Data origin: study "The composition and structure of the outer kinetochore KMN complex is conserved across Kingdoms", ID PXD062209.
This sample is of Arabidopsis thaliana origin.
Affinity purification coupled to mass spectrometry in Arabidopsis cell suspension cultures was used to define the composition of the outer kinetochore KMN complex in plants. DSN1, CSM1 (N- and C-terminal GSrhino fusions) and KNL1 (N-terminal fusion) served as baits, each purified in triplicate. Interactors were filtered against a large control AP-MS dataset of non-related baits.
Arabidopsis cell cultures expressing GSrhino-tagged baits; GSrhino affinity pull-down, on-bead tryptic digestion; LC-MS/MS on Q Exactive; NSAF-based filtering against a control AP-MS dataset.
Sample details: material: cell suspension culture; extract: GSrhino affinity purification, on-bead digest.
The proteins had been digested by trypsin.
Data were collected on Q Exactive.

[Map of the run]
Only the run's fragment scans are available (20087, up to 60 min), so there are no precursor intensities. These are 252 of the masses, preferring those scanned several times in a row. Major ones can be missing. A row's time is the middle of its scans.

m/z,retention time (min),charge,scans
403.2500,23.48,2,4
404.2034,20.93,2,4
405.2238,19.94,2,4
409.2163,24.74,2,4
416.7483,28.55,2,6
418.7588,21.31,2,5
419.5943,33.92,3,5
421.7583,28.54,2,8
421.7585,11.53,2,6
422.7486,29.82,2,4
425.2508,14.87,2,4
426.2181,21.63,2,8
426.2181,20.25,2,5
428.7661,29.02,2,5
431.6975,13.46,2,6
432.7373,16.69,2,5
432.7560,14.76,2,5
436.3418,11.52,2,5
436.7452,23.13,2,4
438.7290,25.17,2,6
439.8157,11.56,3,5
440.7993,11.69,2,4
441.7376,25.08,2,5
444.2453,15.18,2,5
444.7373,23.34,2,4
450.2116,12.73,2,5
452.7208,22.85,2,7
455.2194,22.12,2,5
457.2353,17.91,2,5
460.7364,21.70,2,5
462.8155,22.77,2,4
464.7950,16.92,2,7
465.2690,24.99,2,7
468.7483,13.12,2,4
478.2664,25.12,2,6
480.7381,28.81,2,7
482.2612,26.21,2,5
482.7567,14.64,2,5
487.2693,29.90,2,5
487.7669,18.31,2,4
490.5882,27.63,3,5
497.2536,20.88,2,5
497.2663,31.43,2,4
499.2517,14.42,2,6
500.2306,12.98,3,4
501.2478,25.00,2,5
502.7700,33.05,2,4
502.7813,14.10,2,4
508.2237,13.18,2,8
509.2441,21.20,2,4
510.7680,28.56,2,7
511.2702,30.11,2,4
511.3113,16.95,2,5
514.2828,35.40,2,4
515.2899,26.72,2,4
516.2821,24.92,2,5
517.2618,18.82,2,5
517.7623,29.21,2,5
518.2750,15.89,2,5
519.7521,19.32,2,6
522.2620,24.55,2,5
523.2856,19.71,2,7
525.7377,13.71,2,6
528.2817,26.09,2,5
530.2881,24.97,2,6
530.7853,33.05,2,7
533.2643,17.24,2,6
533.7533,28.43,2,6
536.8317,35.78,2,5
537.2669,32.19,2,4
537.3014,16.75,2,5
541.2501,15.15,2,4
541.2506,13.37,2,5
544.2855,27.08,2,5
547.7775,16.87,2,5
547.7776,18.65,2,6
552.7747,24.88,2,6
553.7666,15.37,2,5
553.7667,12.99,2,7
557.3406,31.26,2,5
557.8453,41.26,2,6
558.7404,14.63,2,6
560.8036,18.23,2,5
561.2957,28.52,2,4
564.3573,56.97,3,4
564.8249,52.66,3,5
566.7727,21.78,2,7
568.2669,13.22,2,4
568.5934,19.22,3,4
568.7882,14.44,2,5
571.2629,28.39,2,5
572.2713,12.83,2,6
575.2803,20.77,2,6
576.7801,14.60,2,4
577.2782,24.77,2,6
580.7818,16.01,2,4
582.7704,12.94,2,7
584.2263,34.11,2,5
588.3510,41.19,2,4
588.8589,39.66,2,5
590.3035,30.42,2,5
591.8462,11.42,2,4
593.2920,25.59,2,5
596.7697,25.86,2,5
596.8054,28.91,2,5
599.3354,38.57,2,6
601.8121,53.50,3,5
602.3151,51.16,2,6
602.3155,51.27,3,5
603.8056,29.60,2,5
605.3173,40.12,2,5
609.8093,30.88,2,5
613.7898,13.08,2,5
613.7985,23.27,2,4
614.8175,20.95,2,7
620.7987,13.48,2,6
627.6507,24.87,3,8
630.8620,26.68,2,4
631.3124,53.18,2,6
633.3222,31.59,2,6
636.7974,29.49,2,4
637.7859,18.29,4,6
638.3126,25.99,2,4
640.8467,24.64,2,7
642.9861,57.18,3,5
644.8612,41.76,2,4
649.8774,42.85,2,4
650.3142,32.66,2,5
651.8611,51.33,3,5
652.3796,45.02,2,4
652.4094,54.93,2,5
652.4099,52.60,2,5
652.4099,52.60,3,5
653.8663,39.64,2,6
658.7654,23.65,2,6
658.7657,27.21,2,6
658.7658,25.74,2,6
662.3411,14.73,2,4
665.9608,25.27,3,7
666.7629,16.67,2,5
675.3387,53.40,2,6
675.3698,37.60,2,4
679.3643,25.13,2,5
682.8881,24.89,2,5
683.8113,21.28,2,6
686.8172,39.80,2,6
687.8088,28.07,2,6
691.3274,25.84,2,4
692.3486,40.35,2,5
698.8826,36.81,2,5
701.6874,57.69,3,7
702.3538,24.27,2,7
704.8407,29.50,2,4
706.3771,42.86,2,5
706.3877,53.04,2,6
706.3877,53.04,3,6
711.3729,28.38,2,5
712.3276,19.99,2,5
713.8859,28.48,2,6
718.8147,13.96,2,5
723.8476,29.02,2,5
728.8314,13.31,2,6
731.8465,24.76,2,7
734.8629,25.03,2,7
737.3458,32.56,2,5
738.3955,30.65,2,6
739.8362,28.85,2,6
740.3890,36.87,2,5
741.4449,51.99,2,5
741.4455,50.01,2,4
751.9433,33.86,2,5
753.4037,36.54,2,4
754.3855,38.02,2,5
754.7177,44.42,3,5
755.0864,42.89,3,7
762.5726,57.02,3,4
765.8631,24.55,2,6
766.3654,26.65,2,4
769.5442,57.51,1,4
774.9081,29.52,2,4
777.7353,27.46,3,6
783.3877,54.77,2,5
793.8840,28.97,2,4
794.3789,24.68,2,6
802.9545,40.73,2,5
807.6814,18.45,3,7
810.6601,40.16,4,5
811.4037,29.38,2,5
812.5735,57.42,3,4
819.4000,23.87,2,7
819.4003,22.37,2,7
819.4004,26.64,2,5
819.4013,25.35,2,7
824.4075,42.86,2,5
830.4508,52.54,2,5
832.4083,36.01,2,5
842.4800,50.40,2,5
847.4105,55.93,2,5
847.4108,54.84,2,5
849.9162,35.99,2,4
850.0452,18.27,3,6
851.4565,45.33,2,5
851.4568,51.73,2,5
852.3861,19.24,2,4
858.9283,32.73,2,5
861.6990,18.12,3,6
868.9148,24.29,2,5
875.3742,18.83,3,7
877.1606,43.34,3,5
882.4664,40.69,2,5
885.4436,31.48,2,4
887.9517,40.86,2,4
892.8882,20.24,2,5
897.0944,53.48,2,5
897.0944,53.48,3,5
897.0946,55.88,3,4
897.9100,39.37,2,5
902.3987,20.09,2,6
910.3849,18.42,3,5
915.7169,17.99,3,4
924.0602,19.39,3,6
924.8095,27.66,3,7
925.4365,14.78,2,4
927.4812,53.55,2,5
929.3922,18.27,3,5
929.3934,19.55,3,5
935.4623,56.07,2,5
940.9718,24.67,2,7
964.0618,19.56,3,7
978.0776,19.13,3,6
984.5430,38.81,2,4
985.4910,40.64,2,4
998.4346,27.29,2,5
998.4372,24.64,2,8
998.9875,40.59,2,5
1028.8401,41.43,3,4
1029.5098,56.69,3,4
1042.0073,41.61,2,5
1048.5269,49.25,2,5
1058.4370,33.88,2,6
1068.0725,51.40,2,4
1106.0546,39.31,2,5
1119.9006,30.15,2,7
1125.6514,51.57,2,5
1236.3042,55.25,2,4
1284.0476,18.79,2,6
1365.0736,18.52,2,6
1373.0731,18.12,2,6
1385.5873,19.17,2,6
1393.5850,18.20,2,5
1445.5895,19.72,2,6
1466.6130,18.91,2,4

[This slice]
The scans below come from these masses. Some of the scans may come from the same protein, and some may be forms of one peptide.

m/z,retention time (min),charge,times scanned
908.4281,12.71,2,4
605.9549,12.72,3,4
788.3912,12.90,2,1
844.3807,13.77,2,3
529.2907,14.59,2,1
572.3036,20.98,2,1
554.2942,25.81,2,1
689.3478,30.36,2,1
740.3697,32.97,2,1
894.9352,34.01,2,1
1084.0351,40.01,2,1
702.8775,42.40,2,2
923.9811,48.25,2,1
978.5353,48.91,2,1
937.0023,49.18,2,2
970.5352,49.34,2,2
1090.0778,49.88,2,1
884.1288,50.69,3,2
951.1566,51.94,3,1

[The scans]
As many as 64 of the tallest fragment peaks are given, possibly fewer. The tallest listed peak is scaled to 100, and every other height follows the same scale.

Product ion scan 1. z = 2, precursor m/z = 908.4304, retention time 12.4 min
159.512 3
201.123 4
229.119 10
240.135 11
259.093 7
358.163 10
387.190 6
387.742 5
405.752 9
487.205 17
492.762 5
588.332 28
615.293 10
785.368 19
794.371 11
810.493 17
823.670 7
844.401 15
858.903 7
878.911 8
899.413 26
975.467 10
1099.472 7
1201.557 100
What each peak is: a_2 at 201.123, b_2 at 229.119, int(EE) at 259.093, b_3 at 358.163, int(EEK) at 387.190, b_4 at 487.205, y_5 at 588.332, b_5 at 615.293, y_13-H2O++ at 785.368, y_13++ at 794.371, y_14++ at 858.903, parent-H2O++ at 899.413, y_8 at 975.467, b_9 at 1099.472, y_10 at 1201.557
Match: VEEEKPEEEEPSEKK (almost certain, 99%)

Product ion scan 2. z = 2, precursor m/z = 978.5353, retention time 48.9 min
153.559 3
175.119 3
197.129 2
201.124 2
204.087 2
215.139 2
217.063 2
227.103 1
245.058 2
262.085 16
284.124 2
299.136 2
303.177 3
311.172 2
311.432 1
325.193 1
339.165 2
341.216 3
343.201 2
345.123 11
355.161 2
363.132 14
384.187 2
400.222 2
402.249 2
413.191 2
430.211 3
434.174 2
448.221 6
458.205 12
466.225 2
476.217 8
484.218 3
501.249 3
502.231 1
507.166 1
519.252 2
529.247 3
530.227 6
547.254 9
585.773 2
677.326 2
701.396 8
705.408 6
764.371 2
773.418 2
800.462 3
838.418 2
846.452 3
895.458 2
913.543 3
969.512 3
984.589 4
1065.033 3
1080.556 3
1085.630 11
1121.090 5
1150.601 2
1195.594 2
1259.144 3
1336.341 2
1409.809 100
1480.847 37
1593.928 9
What each peak is: y_1 at 175.119, int(TI-H2O) at 197.129, int(TI) at 215.139, b_2-NH3 at 245.058, b_2 at 262.085, b_3-CH4SO at 299.136, y_3 at 303.177, int(ALVG) at 341.216, b_3-H2O at 345.123, b_3 at 363.132, y_4 at 402.249, a_4 at 448.221, b_4-H2O at 458.205, b_4 at 476.217, b_5-H2O at 529.247, b_5-NH3 at 530.227, b_5 at 547.254, y_7 at 701.396, y_14++ at 705.408, y_8 at 800.462, y_9 at 913.543, y_10 at 984.589, y_11 at 1085.630, y_14 at 1409.809, y_15 at 1480.847, y_16 at 1593.928
Match: M[Oxidation]NTIAPNLTALVGELVGAR (almost certain, 99%)

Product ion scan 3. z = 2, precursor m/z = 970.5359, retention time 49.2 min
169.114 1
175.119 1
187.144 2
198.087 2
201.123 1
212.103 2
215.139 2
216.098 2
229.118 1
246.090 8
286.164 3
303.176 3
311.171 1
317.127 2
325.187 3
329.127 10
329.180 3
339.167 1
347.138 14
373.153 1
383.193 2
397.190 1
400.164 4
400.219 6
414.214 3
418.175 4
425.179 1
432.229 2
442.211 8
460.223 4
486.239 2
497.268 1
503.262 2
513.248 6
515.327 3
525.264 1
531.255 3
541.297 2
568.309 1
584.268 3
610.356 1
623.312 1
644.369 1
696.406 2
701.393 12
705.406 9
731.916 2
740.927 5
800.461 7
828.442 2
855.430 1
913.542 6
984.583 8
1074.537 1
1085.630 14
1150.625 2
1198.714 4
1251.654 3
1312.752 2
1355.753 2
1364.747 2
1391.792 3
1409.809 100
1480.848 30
Compared with scan 2, this peptide measures about 16.00 Da lighter. Recurring here: that scan's y_7, y_8, y_9, y_10, y_11, y_14, y_14++ and y_15. Shifted by that mass: that scan's b_2 to 246.090, b_3 to 347.138, b_4 to 460.223, b_5 to 531.255.
What each peak is: y_1 at 175.119, int(TI-CO) at 187.144, int(NT-H2O) at 198.087, int(PN) at 212.103, int(TI) at 215.139, int(NT) at 216.098, b_2 at 246.090, y_3 at 303.176, int(NTI-H2O) at 311.171, int(PNL) at 325.187, b_3-H2O at 329.127, int(NTI) at 329.180, b_3 at 347.138, int(NTIA) at 400.219, a_4 at 432.229, b_4-H2O at 442.211, b_4 at 460.223, int(PNLTA) at 497.268, a_5 at 503.262, b_5-H2O at 513.248, y_5 at 515.327, b_5 at 531.255, int(PNLTAL) at 610.356, y_6 at 644.369, y_14-H2O++ at 696.406, y_7 at 701.393, y_14++ at 705.406, y_15-H2O++ at 731.916, y_15++ at 740.927, y_8 at 800.461, b_8 at 855.430, y_9 at 913.542, y_10 at 984.583, y_11 at 1085.630, y_12 at 1198.714, y_13 at 1312.752, y_14-H2O at 1391.792, y_14 at 1409.809, y_15 at 1480.848
Match: MNTIAPNLTALVGELVGAR (almost certain, 99%)

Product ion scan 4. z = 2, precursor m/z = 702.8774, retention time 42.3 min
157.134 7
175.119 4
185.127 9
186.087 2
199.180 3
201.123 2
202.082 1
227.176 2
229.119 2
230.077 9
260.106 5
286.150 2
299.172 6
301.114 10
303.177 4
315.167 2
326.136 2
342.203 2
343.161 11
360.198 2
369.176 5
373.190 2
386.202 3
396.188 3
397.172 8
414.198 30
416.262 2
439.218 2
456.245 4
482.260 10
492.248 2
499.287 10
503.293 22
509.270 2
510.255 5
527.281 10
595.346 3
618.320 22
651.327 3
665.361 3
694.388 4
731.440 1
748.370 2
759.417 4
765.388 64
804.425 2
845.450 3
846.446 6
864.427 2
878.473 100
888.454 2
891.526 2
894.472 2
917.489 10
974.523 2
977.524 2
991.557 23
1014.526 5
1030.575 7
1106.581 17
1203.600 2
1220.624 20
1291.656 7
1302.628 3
What each peak is: -
Match: none found

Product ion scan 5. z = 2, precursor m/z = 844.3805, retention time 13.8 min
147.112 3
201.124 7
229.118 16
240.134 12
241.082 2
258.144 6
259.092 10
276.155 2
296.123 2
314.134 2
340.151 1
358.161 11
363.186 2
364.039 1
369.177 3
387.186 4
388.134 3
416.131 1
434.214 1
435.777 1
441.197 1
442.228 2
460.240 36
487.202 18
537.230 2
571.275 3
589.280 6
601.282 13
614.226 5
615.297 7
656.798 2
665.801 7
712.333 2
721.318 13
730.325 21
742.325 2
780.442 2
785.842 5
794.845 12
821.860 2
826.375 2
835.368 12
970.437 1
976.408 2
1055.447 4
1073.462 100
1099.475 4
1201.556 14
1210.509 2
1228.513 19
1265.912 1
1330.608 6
Relative to scan 1, this peptide measures about 128.10 Da lighter. Shared peaks include that scan's b_2, b_3, b_4, b_5 and b_9. Moved by the same mass, divided by the ion's charge: scan 1's y_5 to 460.240 (y_4 here), y_10 to 1073.462 (y_9 here), y_13++ to 730.325 (y_12++ here), y_14++ to 794.845 (y_13++ here).
What each peak is: y_1 at 147.112, a_2 at 201.124, b_2 at 229.118, int(EE-H2O) at 241.082, y_2-H2O at 258.144, int(EE) at 259.092, y_2 at 276.155, int(EPS-H2O) at 296.123, int(EPS) at 314.134, b_3-H2O at 340.151, b_3 at 358.161, y_3 at 363.186, int(EEK-H2O) at 369.177, int(EEK) at 387.186, int(EEE) at 388.134, y_4-H2O at 442.228, y_4 at 460.240, b_4 at 487.202, y_9++ at 537.230, y_5-H2O at 571.275, y_5 at 589.280, y_10++ at 601.282, int(PEEEE) at 614.226, b_5 at 615.297, y_11-H2O++ at 656.798, y_11++ at 665.801, y_12-H2O++ at 721.318, y_12++ at 730.325, y_13-H2O++ at 785.842, y_13++ at 794.845, parent-H2O++ at 835.368, b_8 at 970.437, y_8 at 976.408, y_9-H2O at 1055.447, y_9 at 1073.462, b_9 at 1099.475, y_10 at 1201.556, b_10-H2O at 1210.509, b_10 at 1228.513, y_11 at 1330.608
Match: VEEEKPEEEEPSEK (almost certain, 99%)

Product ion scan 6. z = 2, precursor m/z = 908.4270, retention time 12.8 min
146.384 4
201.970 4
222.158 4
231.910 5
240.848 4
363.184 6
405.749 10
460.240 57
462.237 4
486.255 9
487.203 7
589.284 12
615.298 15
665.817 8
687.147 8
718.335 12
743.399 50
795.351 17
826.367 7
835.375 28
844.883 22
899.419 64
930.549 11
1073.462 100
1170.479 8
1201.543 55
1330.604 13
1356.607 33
Compared with scan 5, the neutral mass is about 128.09 Da heavier. Shared peaks include that scan's y_3, y_4, y_5, y_9, y_10 and y_11. Shifted by that mass: that scan's b_3 to 486.255 (b_4 here), b_4 to 615.298 (b_5 here), b_5 to 743.399 (b_6 here), b_10 to 1356.607 (b_11 here).
What each peak is: y_3 at 363.184, y_4 at 460.240, b_4 at 486.255, int(VEEE) at 487.203, y_5 at 589.284, b_5 at 615.298, y_6 at 718.335, b_6 at 743.399, b_14-H2O++ at 826.367, b_14++ at 835.375, parent-H2O++ at 899.419, y_9 at 1073.462, y_10 at 1201.543, y_11 at 1330.604, b_11 at 1356.607
Match: KVEEEKPEEEEPSEK (almost certain, 99%)

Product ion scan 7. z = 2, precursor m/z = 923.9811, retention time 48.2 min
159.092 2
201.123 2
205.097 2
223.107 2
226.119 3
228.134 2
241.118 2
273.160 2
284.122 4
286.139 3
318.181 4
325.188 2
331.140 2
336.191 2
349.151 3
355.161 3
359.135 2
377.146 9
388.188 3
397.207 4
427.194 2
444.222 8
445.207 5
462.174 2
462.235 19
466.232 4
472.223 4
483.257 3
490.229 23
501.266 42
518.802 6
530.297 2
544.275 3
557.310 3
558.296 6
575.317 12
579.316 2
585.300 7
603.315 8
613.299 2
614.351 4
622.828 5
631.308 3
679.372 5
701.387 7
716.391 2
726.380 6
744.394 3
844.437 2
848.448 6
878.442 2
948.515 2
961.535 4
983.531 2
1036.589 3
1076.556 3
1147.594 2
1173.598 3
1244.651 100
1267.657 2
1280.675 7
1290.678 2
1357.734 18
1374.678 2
What each peak is: int(SL) at 201.123, int(GF) at 205.097, int(PQ) at 226.119, int(PAD) at 284.122, int(FGL) at 318.181, a_4 at 349.151, int(PQE) at 355.161, b_4-H2O at 359.135, b_4 at 377.146, int(LPAD) at 397.207, a_5 at 462.235, b_5-H2O at 472.223, y_4-H2O at 483.257, b_5 at 490.229, y_4 at 501.266, int(PADIF) at 544.275, a_6 at 575.317, b_6-H2O at 585.300, b_6 at 603.315, y_5 at 614.351, y_11++ at 622.828, int(PADIFS) at 631.308, y_12++ at 679.372, y_6 at 701.387, y_7 at 848.448, y_8 at 961.535, y_9 at 1076.556, y_10 at 1147.594, y_11 at 1244.651, y_12 at 1357.734
Match: N[Deamidated]GFGLLPADIFSLPQEK (almost certain, 98%)

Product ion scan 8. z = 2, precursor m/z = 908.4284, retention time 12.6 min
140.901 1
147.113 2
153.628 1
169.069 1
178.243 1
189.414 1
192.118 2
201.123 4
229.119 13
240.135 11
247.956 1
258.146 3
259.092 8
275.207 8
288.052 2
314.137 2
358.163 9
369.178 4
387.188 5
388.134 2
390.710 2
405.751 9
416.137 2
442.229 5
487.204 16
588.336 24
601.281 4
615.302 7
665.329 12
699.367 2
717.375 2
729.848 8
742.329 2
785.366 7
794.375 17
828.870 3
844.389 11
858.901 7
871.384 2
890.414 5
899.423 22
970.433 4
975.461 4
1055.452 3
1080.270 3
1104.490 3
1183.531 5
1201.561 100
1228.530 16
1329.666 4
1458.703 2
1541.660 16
Same precursor as scan 1 and at about the same time. The peaks in common include scan 1's b_3, b_4, b_5, y_5, y_8, y_10, y_13++ and y_14++.
What each peak is: y_1 at 147.113, a_2 at 201.123, b_2 at 229.119, int(EK-H2O) at 240.135, int(EK) at 258.146, int(EE) at 259.092, y_2 at 275.207, int(EPS) at 314.137, b_3 at 358.163, int(EEK-H2O) at 369.178, int(EEK) at 387.188, int(EEE) at 388.134, int(PSEK) at 442.229, b_4 at 487.204, y_5 at 588.336, y_10++ at 601.281, b_5 at 615.302, y_11++ at 665.329, y_6-H2O at 699.367, y_6 at 717.375, y_12++ at 729.848, y_13-H2O++ at 785.366, y_13++ at 794.375, y_14++ at 858.901, parent-H2O++ at 899.423, b_8 at 970.433, y_8 at 975.461, y_9 at 1104.490, y_10-H2O at 1183.531, y_10 at 1201.561, b_10 at 1228.530, y_11 at 1329.666, y_12 at 1458.703, b_13 at 1541.660
Match: VEEEKPEEEEPSEKK (almost certain, 99%)

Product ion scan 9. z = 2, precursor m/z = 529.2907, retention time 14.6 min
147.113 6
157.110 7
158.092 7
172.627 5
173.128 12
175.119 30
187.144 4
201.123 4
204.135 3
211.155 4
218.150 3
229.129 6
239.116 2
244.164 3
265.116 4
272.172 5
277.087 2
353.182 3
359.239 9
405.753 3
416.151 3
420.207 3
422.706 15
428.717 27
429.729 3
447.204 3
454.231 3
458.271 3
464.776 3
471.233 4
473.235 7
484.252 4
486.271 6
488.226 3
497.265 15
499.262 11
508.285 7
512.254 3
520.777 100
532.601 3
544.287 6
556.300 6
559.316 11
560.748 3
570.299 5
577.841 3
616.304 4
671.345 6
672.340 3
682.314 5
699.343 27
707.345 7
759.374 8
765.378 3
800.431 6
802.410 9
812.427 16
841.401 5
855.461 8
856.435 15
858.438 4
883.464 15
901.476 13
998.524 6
What each peak is: y_1-H2O at 157.110, y_1-NH3 at 158.092, y_1 at 175.119, y_2-NH3 at 229.129, y_3 at 359.239, b_4 at 499.262, parent-NH3++ at 520.777, y_5 at 559.316, b_5 at 570.299, a_6 at 671.345, b_6-NH3 at 682.314, b_6 at 699.343, y_7 at 802.410, b_7 at 812.427, b_8 at 883.464, y_8 at 901.476
Match: RVNEAELAR (almost certain, 99%)

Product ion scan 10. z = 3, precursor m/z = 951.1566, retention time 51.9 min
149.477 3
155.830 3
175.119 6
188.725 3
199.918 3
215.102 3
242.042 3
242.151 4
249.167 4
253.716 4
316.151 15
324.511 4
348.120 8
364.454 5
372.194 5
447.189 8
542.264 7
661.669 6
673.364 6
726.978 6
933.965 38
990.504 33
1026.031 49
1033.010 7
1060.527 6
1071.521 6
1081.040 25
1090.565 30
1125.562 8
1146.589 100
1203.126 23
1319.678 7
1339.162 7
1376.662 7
What each peak is: y_1 at 175.119, b_2 at 215.102, int(IQ) at 242.151, b_3 at 316.151, int(DTM) at 348.120, b_4 at 447.189, b_5-H2O at 542.264, b_6 at 673.364, y_16++ at 933.965, y_17++ at 990.504, y_18++ at 1026.031, y_19-H2O++ at 1081.040, y_9 at 1125.562, y_20++ at 1146.589, y_21++ at 1203.126, b_24++ at 1339.162
Match: VDTMIIQAIGLLDDLDKELNTYAMR (highly likely, 90%)

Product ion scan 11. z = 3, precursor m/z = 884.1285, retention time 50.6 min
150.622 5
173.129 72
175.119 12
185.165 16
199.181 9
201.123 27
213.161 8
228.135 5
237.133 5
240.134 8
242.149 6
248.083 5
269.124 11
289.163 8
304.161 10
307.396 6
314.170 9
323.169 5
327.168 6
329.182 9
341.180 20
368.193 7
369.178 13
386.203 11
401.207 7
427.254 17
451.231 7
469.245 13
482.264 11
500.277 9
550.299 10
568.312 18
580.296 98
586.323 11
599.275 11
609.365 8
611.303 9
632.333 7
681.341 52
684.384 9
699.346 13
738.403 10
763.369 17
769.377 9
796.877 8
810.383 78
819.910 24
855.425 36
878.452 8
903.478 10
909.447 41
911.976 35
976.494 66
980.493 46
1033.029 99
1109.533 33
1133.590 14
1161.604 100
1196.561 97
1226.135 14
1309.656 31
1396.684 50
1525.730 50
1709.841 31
What each peak is: a_2 at 173.129, y_1 at 175.119, int(VL-CO) at 185.165, b_2 at 201.123, int(VL) at 213.161, int(LQ) at 242.149, y_2 at 289.163, int(EIA) at 314.170, b_3 at 329.182, y_6++ at 341.180, b_4-H2O at 368.193, b_4-NH3 at 369.178, b_4 at 386.203, int(AIES) at 401.207, int(LEIA) at 427.254, b_5-H2O at 469.245, b_6-H2O at 568.312, y_5 at 580.296, b_6 at 586.323, y_6 at 681.341, y_14++ at 763.369, y_7 at 810.383, y_15++ at 819.910, y_16++ at 855.425, parent-NH3+++ at 878.452, y_8 at 909.447, y_17++ at 911.976, y_18++ at 976.494, y_9 at 980.493, y_19++ at 1033.029, y_10 at 1109.533, y_22++ at 1161.604, y_11 at 1196.561, y_12 at 1309.656, y_13 at 1396.684, y_14 at 1525.730, y_16 at 1709.841
Match: SLQGTVLEIAIESISEAVETPGHNR (almost certain, 99%)

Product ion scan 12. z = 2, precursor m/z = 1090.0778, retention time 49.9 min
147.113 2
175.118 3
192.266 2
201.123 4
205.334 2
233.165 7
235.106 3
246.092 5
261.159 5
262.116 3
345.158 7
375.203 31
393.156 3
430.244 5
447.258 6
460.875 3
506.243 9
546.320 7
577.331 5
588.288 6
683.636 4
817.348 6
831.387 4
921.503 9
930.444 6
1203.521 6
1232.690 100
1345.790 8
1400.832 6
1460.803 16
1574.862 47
What each peak is: y_1 at 147.113, y_2-NH3 at 201.123, a_2 at 233.165, int(NM) at 246.092, b_2 at 261.159, int(FN) at 262.116, int(NMV) at 345.158, b_3 at 375.203, int(FNM) at 393.156, y_5 at 447.258, b_4 at 506.243, y_6 at 546.320, b_5-NH3 at 588.288, b_7-NH3 at 817.348, y_9 at 921.503, b_8-NH3 at 930.444, y_12 at 1232.690, y_13 at 1345.790, y_14 at 1460.803, y_15 at 1574.862
Match: LFNMVNDLPTIFEVVAGTAK (almost certain, 99%)

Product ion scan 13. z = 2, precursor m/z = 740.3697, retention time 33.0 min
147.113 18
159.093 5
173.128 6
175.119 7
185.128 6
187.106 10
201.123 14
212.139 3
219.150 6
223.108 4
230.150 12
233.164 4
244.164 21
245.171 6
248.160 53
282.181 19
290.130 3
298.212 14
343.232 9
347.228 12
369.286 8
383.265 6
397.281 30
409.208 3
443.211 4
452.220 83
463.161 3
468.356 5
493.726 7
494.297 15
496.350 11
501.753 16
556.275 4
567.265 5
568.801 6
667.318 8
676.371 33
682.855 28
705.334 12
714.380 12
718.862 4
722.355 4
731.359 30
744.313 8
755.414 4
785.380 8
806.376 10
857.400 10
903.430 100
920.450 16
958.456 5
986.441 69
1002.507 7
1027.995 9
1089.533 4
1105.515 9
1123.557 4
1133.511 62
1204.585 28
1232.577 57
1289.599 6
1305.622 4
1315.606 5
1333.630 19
What each peak is: y_1 at 147.113, int(VT-CO) at 173.128, a_2 at 187.106, int(VT) at 201.123, y_2-H2O at 230.150, y_2 at 248.160, y_3 at 347.228, b_8++ at 493.726, y_4 at 494.297, b_9++ at 567.265, y_9++ at 568.801, b_11++ at 667.318, y_11++ at 682.855, parent-H2O++ at 731.359, b_6 at 744.313, b_7 at 857.400, b_8 at 986.441, a_9 at 1105.515, b_9 at 1133.511, a_10 at 1204.585, b_10 at 1232.577, b_11-H2O at 1315.606, b_11 at 1333.630
Match: DVERDEIEFVTK (almost certain, 99%)

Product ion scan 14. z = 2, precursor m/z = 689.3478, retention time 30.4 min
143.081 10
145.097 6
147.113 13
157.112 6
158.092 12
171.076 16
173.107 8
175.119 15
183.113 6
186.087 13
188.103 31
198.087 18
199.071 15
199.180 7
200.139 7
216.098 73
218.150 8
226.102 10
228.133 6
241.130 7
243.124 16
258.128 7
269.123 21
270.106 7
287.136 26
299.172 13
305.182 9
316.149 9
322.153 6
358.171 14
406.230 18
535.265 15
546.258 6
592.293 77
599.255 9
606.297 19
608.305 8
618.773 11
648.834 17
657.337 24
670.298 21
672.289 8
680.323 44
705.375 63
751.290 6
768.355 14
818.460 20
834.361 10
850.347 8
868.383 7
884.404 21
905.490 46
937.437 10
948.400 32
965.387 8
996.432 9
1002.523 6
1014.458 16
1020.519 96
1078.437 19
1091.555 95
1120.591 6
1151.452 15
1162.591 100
What each peak is: int(AA) at 143.081, y_1 at 147.113, a_2 at 188.103, b_2-H2O at 198.087, b_2-NH3 at 199.071, y_2-H2O at 200.139, b_2 at 216.098, y_2 at 218.150, b_3-H2O at 269.123, b_3-NH3 at 270.106, b_3 at 287.136, y_3 at 305.182, int(DSL) at 316.149, b_4 at 358.171, y_4 at 406.230, y_6 at 592.293, y_7 at 705.375, y_8 at 818.460, y_9 at 905.490, y_10 at 1020.519, y_11 at 1091.555, y_12 at 1162.591
Match: NTAADSLLGETSAK (almost certain, 99%)

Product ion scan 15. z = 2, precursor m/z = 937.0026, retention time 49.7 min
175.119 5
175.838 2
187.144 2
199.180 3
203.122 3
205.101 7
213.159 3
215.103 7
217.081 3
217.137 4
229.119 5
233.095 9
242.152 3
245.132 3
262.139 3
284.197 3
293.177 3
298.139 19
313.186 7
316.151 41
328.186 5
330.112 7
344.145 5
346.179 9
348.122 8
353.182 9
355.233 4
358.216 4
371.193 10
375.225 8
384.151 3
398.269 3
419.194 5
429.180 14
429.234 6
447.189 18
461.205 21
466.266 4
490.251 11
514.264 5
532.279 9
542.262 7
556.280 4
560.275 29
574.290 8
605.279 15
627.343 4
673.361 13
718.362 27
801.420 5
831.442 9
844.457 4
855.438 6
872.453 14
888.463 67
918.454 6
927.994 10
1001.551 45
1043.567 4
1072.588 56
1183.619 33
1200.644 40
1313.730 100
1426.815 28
Relative to scan 10, this peptide measures about 978.46 Da lighter. The peaks in common include scan 10's b_2, b_3, b_4 and b_6.
What each peak is: int(TM-CO) at 205.101, b_2 at 215.103, int(DT) at 217.081, int(MI-CO) at 217.137, int(LD) at 229.119, int(TM) at 233.095, int(IQ) at 242.152, int(MI) at 245.132, y_2 at 262.139, int(IGL) at 284.197, b_3-H2O at 298.139, int(IQA) at 313.186, b_3 at 316.151, int(DTM-H2O) at 330.112, int(LDD) at 344.145, int(TMI) at 346.179, int(DTM) at 348.122, int(IIQ) at 355.233, int(MII) at 358.216, y_3 at 375.225, a_4 at 419.194, b_4-H2O at 429.180, b_4 at 447.189, int(DTMI) at 461.205, y_4 at 490.251, a_5 at 532.279, b_5-H2O at 542.262, b_5 at 560.275, y_5 at 605.279, b_6 at 673.361, y_6 at 718.362, b_7 at 801.420, y_7 at 831.442, a_8 at 844.457, b_8-NH3 at 855.438, b_8 at 872.453, y_8 at 888.463, parent-H2O++ at 927.994, y_9 at 1001.551, y_10 at 1072.588, y_11-NH3 at 1183.619, y_11 at 1200.644, y_12 at 1313.730, y_13 at 1426.815
Match: VDTMIIQAIGLLDDLDK (almost certain, 99%)

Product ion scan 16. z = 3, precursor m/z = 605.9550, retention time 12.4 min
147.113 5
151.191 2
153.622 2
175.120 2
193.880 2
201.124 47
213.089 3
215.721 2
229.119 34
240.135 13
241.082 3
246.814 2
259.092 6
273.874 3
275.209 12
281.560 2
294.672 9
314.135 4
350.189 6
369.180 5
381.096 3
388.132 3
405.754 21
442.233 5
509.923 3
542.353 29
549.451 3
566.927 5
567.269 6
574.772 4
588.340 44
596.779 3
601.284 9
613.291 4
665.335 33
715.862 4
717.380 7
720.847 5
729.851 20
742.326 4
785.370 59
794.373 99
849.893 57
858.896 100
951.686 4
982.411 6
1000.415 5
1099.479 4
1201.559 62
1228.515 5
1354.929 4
Same neutral mass as scan 8, in a different charge state and at about the same time. Recurring here: scan 8's y_5, y_6, y_10, y_10++, y_11++, y_12++, y_13++ and y_14++.
What each peak is: y_1 at 147.113, a_2 at 201.124, b_2 at 229.119, int(EE-H2O) at 241.082, int(EE) at 259.092, y_2 at 275.209, y_5++ at 294.672, int(EPS) at 314.135, y_6-H2O++ at 350.189, int(PSEK) at 442.233, y_5 at 588.340, y_10++ at 601.284, y_11++ at 665.335, y_6 at 717.380, y_12-H2O++ at 720.847, y_12++ at 729.851, y_13-H2O++ at 785.370, y_13++ at 794.373, y_14-H2O++ at 849.893, y_14++ at 858.896, b_9 at 1099.479, y_10 at 1201.559, b_10 at 1228.515
Match: VEEEKPEEEEPSEKK (almost certain, 99%)

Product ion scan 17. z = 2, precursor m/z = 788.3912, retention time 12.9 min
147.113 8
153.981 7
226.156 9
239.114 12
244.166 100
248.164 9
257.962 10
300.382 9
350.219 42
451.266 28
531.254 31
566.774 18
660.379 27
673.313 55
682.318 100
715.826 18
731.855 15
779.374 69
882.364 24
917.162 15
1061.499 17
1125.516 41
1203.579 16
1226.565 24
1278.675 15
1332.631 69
What each peak is: y_1 at 147.113, y_2-H2O at 226.156, int(HT) at 239.114, y_2 at 244.166, b_3 at 350.219, b_4 at 451.266, b_10++ at 531.254, b_11++ at 566.774, y_13-H2O++ at 673.313, y_13++ at 682.318, y_14++ at 731.855, b_10 at 1061.499, y_11 at 1125.516, b_12 at 1203.579, y_12 at 1226.565, b_13 at 1332.631
Match: IVHTHDSEAAAAEPK (almost certain, 99%)

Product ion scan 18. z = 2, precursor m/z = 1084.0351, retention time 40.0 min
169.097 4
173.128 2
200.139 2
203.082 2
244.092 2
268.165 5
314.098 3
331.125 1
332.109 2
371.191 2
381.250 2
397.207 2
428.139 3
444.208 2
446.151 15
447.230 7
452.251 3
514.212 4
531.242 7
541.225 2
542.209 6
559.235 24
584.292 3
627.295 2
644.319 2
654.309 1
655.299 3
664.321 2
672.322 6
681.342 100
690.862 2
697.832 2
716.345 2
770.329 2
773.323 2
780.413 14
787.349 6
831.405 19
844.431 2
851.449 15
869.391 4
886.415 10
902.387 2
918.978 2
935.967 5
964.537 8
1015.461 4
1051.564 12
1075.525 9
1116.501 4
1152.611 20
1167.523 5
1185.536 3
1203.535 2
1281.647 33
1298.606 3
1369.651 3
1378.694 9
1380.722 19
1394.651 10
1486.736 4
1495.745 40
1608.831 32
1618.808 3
What each peak is: int(EN) at 244.092, int(AVP) at 268.165, b_3-H2O at 314.098, int(SEN) at 331.125, b_3 at 332.109, int(LAVP) at 381.250, b_4-H2O at 428.139, int(SENI) at 444.208, b_4 at 446.151, y_5 at 447.230, a_5 at 531.242, b_5-H2O at 541.225, b_5-NH3 at 542.209, b_5 at 559.235, y_6 at 584.292, b_6-H2O at 654.309, b_6-NH3 at 655.299, y_7-NH3 at 664.321, b_6 at 672.322, y_7 at 681.342, y_14++ at 690.862, b_7-NH3 at 770.329, y_8 at 780.413, b_7 at 787.349, y_9 at 851.449, b_8-NH3 at 869.391, b_8 at 886.415, y_10 at 964.537, b_9 at 1015.461, y_11 at 1051.564, parent-NH3++ at 1075.525, b_10 at 1116.501, y_12 at 1152.611, b_11-H2O at 1185.536, b_11 at 1203.535, y_13 at 1281.647, b_12-H2O at 1298.606, b_13-H2O at 1369.651, y_14 at 1380.722, b_14 at 1486.736, y_15 at 1495.745, y_16 at 1608.831
Match: DSENIIDVETSLAVPHGGGTR (almost certain, 99%)

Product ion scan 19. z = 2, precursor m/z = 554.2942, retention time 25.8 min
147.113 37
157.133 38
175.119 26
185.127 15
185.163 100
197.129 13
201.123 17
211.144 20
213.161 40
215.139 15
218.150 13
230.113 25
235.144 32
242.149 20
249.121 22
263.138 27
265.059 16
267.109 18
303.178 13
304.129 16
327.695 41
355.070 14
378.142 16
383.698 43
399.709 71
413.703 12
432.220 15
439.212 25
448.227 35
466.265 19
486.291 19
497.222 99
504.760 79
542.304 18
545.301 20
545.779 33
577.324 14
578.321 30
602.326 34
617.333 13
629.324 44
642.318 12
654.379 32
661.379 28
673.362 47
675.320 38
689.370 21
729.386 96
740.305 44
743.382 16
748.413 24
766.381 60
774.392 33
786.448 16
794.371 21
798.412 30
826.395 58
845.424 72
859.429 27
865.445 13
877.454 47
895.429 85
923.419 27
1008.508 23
What each peak is: y_1 at 147.113, a_2 at 185.163, y_2-NH3 at 201.123, b_2 at 213.161, y_2 at 218.150, y_6++ at 383.698, y_7-H2O++ at 439.212, y_7++ at 448.227, y_4 at 466.265, y_8++ at 504.760, parent-H2O++ at 545.301, parent-NH3++ at 545.779, y_5 at 629.324, b_5 at 642.318, b_6 at 743.382, y_6 at 766.381, y_7 at 895.429, y_8 at 1008.508
Match: VLEHYTFAK (almost certain, 99%)

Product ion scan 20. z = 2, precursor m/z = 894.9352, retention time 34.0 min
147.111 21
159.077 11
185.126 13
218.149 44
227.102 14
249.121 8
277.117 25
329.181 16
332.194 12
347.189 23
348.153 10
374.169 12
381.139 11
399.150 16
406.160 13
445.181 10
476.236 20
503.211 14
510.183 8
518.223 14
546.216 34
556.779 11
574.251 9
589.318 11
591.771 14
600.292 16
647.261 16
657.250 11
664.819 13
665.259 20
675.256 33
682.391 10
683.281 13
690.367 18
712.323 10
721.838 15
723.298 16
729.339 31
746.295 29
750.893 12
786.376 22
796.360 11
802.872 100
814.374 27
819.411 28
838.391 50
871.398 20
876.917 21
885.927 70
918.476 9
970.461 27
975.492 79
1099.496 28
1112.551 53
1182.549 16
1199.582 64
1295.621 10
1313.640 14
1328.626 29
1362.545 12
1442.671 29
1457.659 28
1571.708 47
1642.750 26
What each peak is: y_1 at 147.111, b_2 at 185.126, y_2 at 218.149, int(FE-CO) at 249.121, int(FE) at 277.117, y_3-H2O at 329.181, b_3 at 332.194, y_3 at 347.189, int(AFE) at 348.153, int(FEE) at 406.160, y_4 at 476.236, y_10++ at 556.779, y_5 at 589.318, b_11-H2O++ at 591.771, y_11++ at 600.292, y_12++ at 664.819, y_6 at 690.367, b_13++ at 721.838, y_13++ at 729.339, b_14++ at 786.376, b_7-H2O at 796.360, y_14++ at 802.872, b_7 at 814.374, y_7 at 819.411, y_15++ at 838.391, b_8 at 871.398, parent-H2O++ at 885.927, y_8 at 918.476, b_9 at 970.461, y_9 at 975.492, b_10 at 1099.496, y_10 at 1112.551, b_11-H2O at 1182.549, y_11 at 1199.582, b_12-H2O at 1295.621, b_12 at 1313.640, y_12 at 1328.626, b_13 at 1442.671, y_13 at 1457.659, b_14 at 1571.708, b_15 at 1642.750
Match: LAFEESHGVETLEEAK (almost certain, 99%)

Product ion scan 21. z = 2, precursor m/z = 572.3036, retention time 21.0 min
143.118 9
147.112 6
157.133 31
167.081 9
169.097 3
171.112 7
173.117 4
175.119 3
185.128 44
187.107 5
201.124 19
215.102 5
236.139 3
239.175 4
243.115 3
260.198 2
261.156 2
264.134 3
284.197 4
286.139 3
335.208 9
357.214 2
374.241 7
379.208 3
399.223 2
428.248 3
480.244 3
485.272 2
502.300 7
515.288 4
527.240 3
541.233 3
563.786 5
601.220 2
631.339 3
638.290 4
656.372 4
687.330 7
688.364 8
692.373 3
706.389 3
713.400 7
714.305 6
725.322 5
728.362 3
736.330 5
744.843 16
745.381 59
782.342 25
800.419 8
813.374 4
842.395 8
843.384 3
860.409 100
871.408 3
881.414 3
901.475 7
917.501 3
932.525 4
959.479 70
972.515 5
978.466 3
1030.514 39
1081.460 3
What each peak is: int(AV-CO) at 143.118, y_1 at 147.112, a_2 at 157.133, int(AV) at 171.112, b_2 at 185.128, int(VD-CO) at 187.107, int(VD) at 215.102, y_2 at 260.198, b_3 at 284.197, int(AVD) at 286.139, y_3-NH3 at 357.214, y_3 at 374.241, b_4 at 399.223, y_9++ at 480.244, y_4-NH3 at 485.272, y_4 at 502.300, parent-NH3++ at 563.786, y_5 at 631.339, y_6 at 688.364, y_7-NH3 at 728.362, y_7 at 745.381, y_8-H2O at 842.395, y_8-NH3 at 843.384, y_8 at 860.409, y_9 at 959.479, y_10 at 1030.514
Match: IAVDGGEQNLK (almost certain, 99%)

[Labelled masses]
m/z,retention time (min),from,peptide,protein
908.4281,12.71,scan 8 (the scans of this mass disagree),VEEEKPEEEEPSEKK,NOP5-2
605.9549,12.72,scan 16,VEEEKPEEEEPSEKK,NOP5-2
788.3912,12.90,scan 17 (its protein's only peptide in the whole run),IVHTHDSEAAAAEPK,At2g20020 (rests on one peptide)
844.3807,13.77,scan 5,VEEEKPEEEEPSEK,NOP5-2
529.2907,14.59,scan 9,RVNEAELAR,SEC5A (or a close relative)
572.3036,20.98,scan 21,IAVDGGEQNLK,hypothetical protein (A0A7G2DZW6)
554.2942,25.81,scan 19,VLEHYTFAK,SEC5A (or a close relative)
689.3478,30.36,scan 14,NTAADSLLGETSAK,NOP5-2
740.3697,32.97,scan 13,DVERDEIEFVTK,CCT4
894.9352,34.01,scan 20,LAFEESHGVETLEEAK,hypothetical protein (A0A7G2DZW6)
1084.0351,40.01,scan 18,DSENIIDVETSLAVPHGGGTR,hypothetical protein (A0A7G2DZW6)
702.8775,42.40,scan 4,no label,-
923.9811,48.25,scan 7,N[Deamidated]GFGLLPADIFSLPQEK,hypothetical protein (A0A7G2DZW6)
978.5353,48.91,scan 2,M[Oxidation]NTIAPNLTALVGELVGAR,NOP5-2 (or a close relative)
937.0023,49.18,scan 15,VDTMIIQAIGLLDDLDK,NOP5-2 (or a close relative)
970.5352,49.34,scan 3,MNTIAPNLTALVGELVGAR,NOP5-2 (or a close relative)
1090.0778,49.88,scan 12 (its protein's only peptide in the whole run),LFNMVNDLPTIFEVVAGTAK,AL4 (rests on one peptide)
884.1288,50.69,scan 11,SLQGTVLEIAIESISEAVETPGHNR,SEC5A
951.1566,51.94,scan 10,VDTMIIQAIGLLDDLDKELNTYAMR,NOP5-2 (or a close relative)

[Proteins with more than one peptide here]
- Scans 1, 2, 3, 5, 6, 8, 10, 14, 15 and 16: 7 peptides of Probable nucleolar protein 5-2 (NOP5-2, Q9MAB3). These scans cover residues 157-181, 278-296, 437-450 and 465-480 of its 533 residues. 3 of the peptides could also come from a close relative.
- Scans 7, 18, 20 and 21: 4 peptides of hypothetical protein (AT9943_LOCUS3624, A0A7G2DZW6). These scans cover residues 77-93, 103-123, 302-312 and 360-375 of its 893 residues.
- Scans 9, 11 and 19: 3 peptides of Exocyst complex component SEC5A (SEC5A, Q8S3U9). These scans cover residues 137-145, 845-853 and 970-994 of its 1090 residues. 2 of the peptides could also come from a close relative.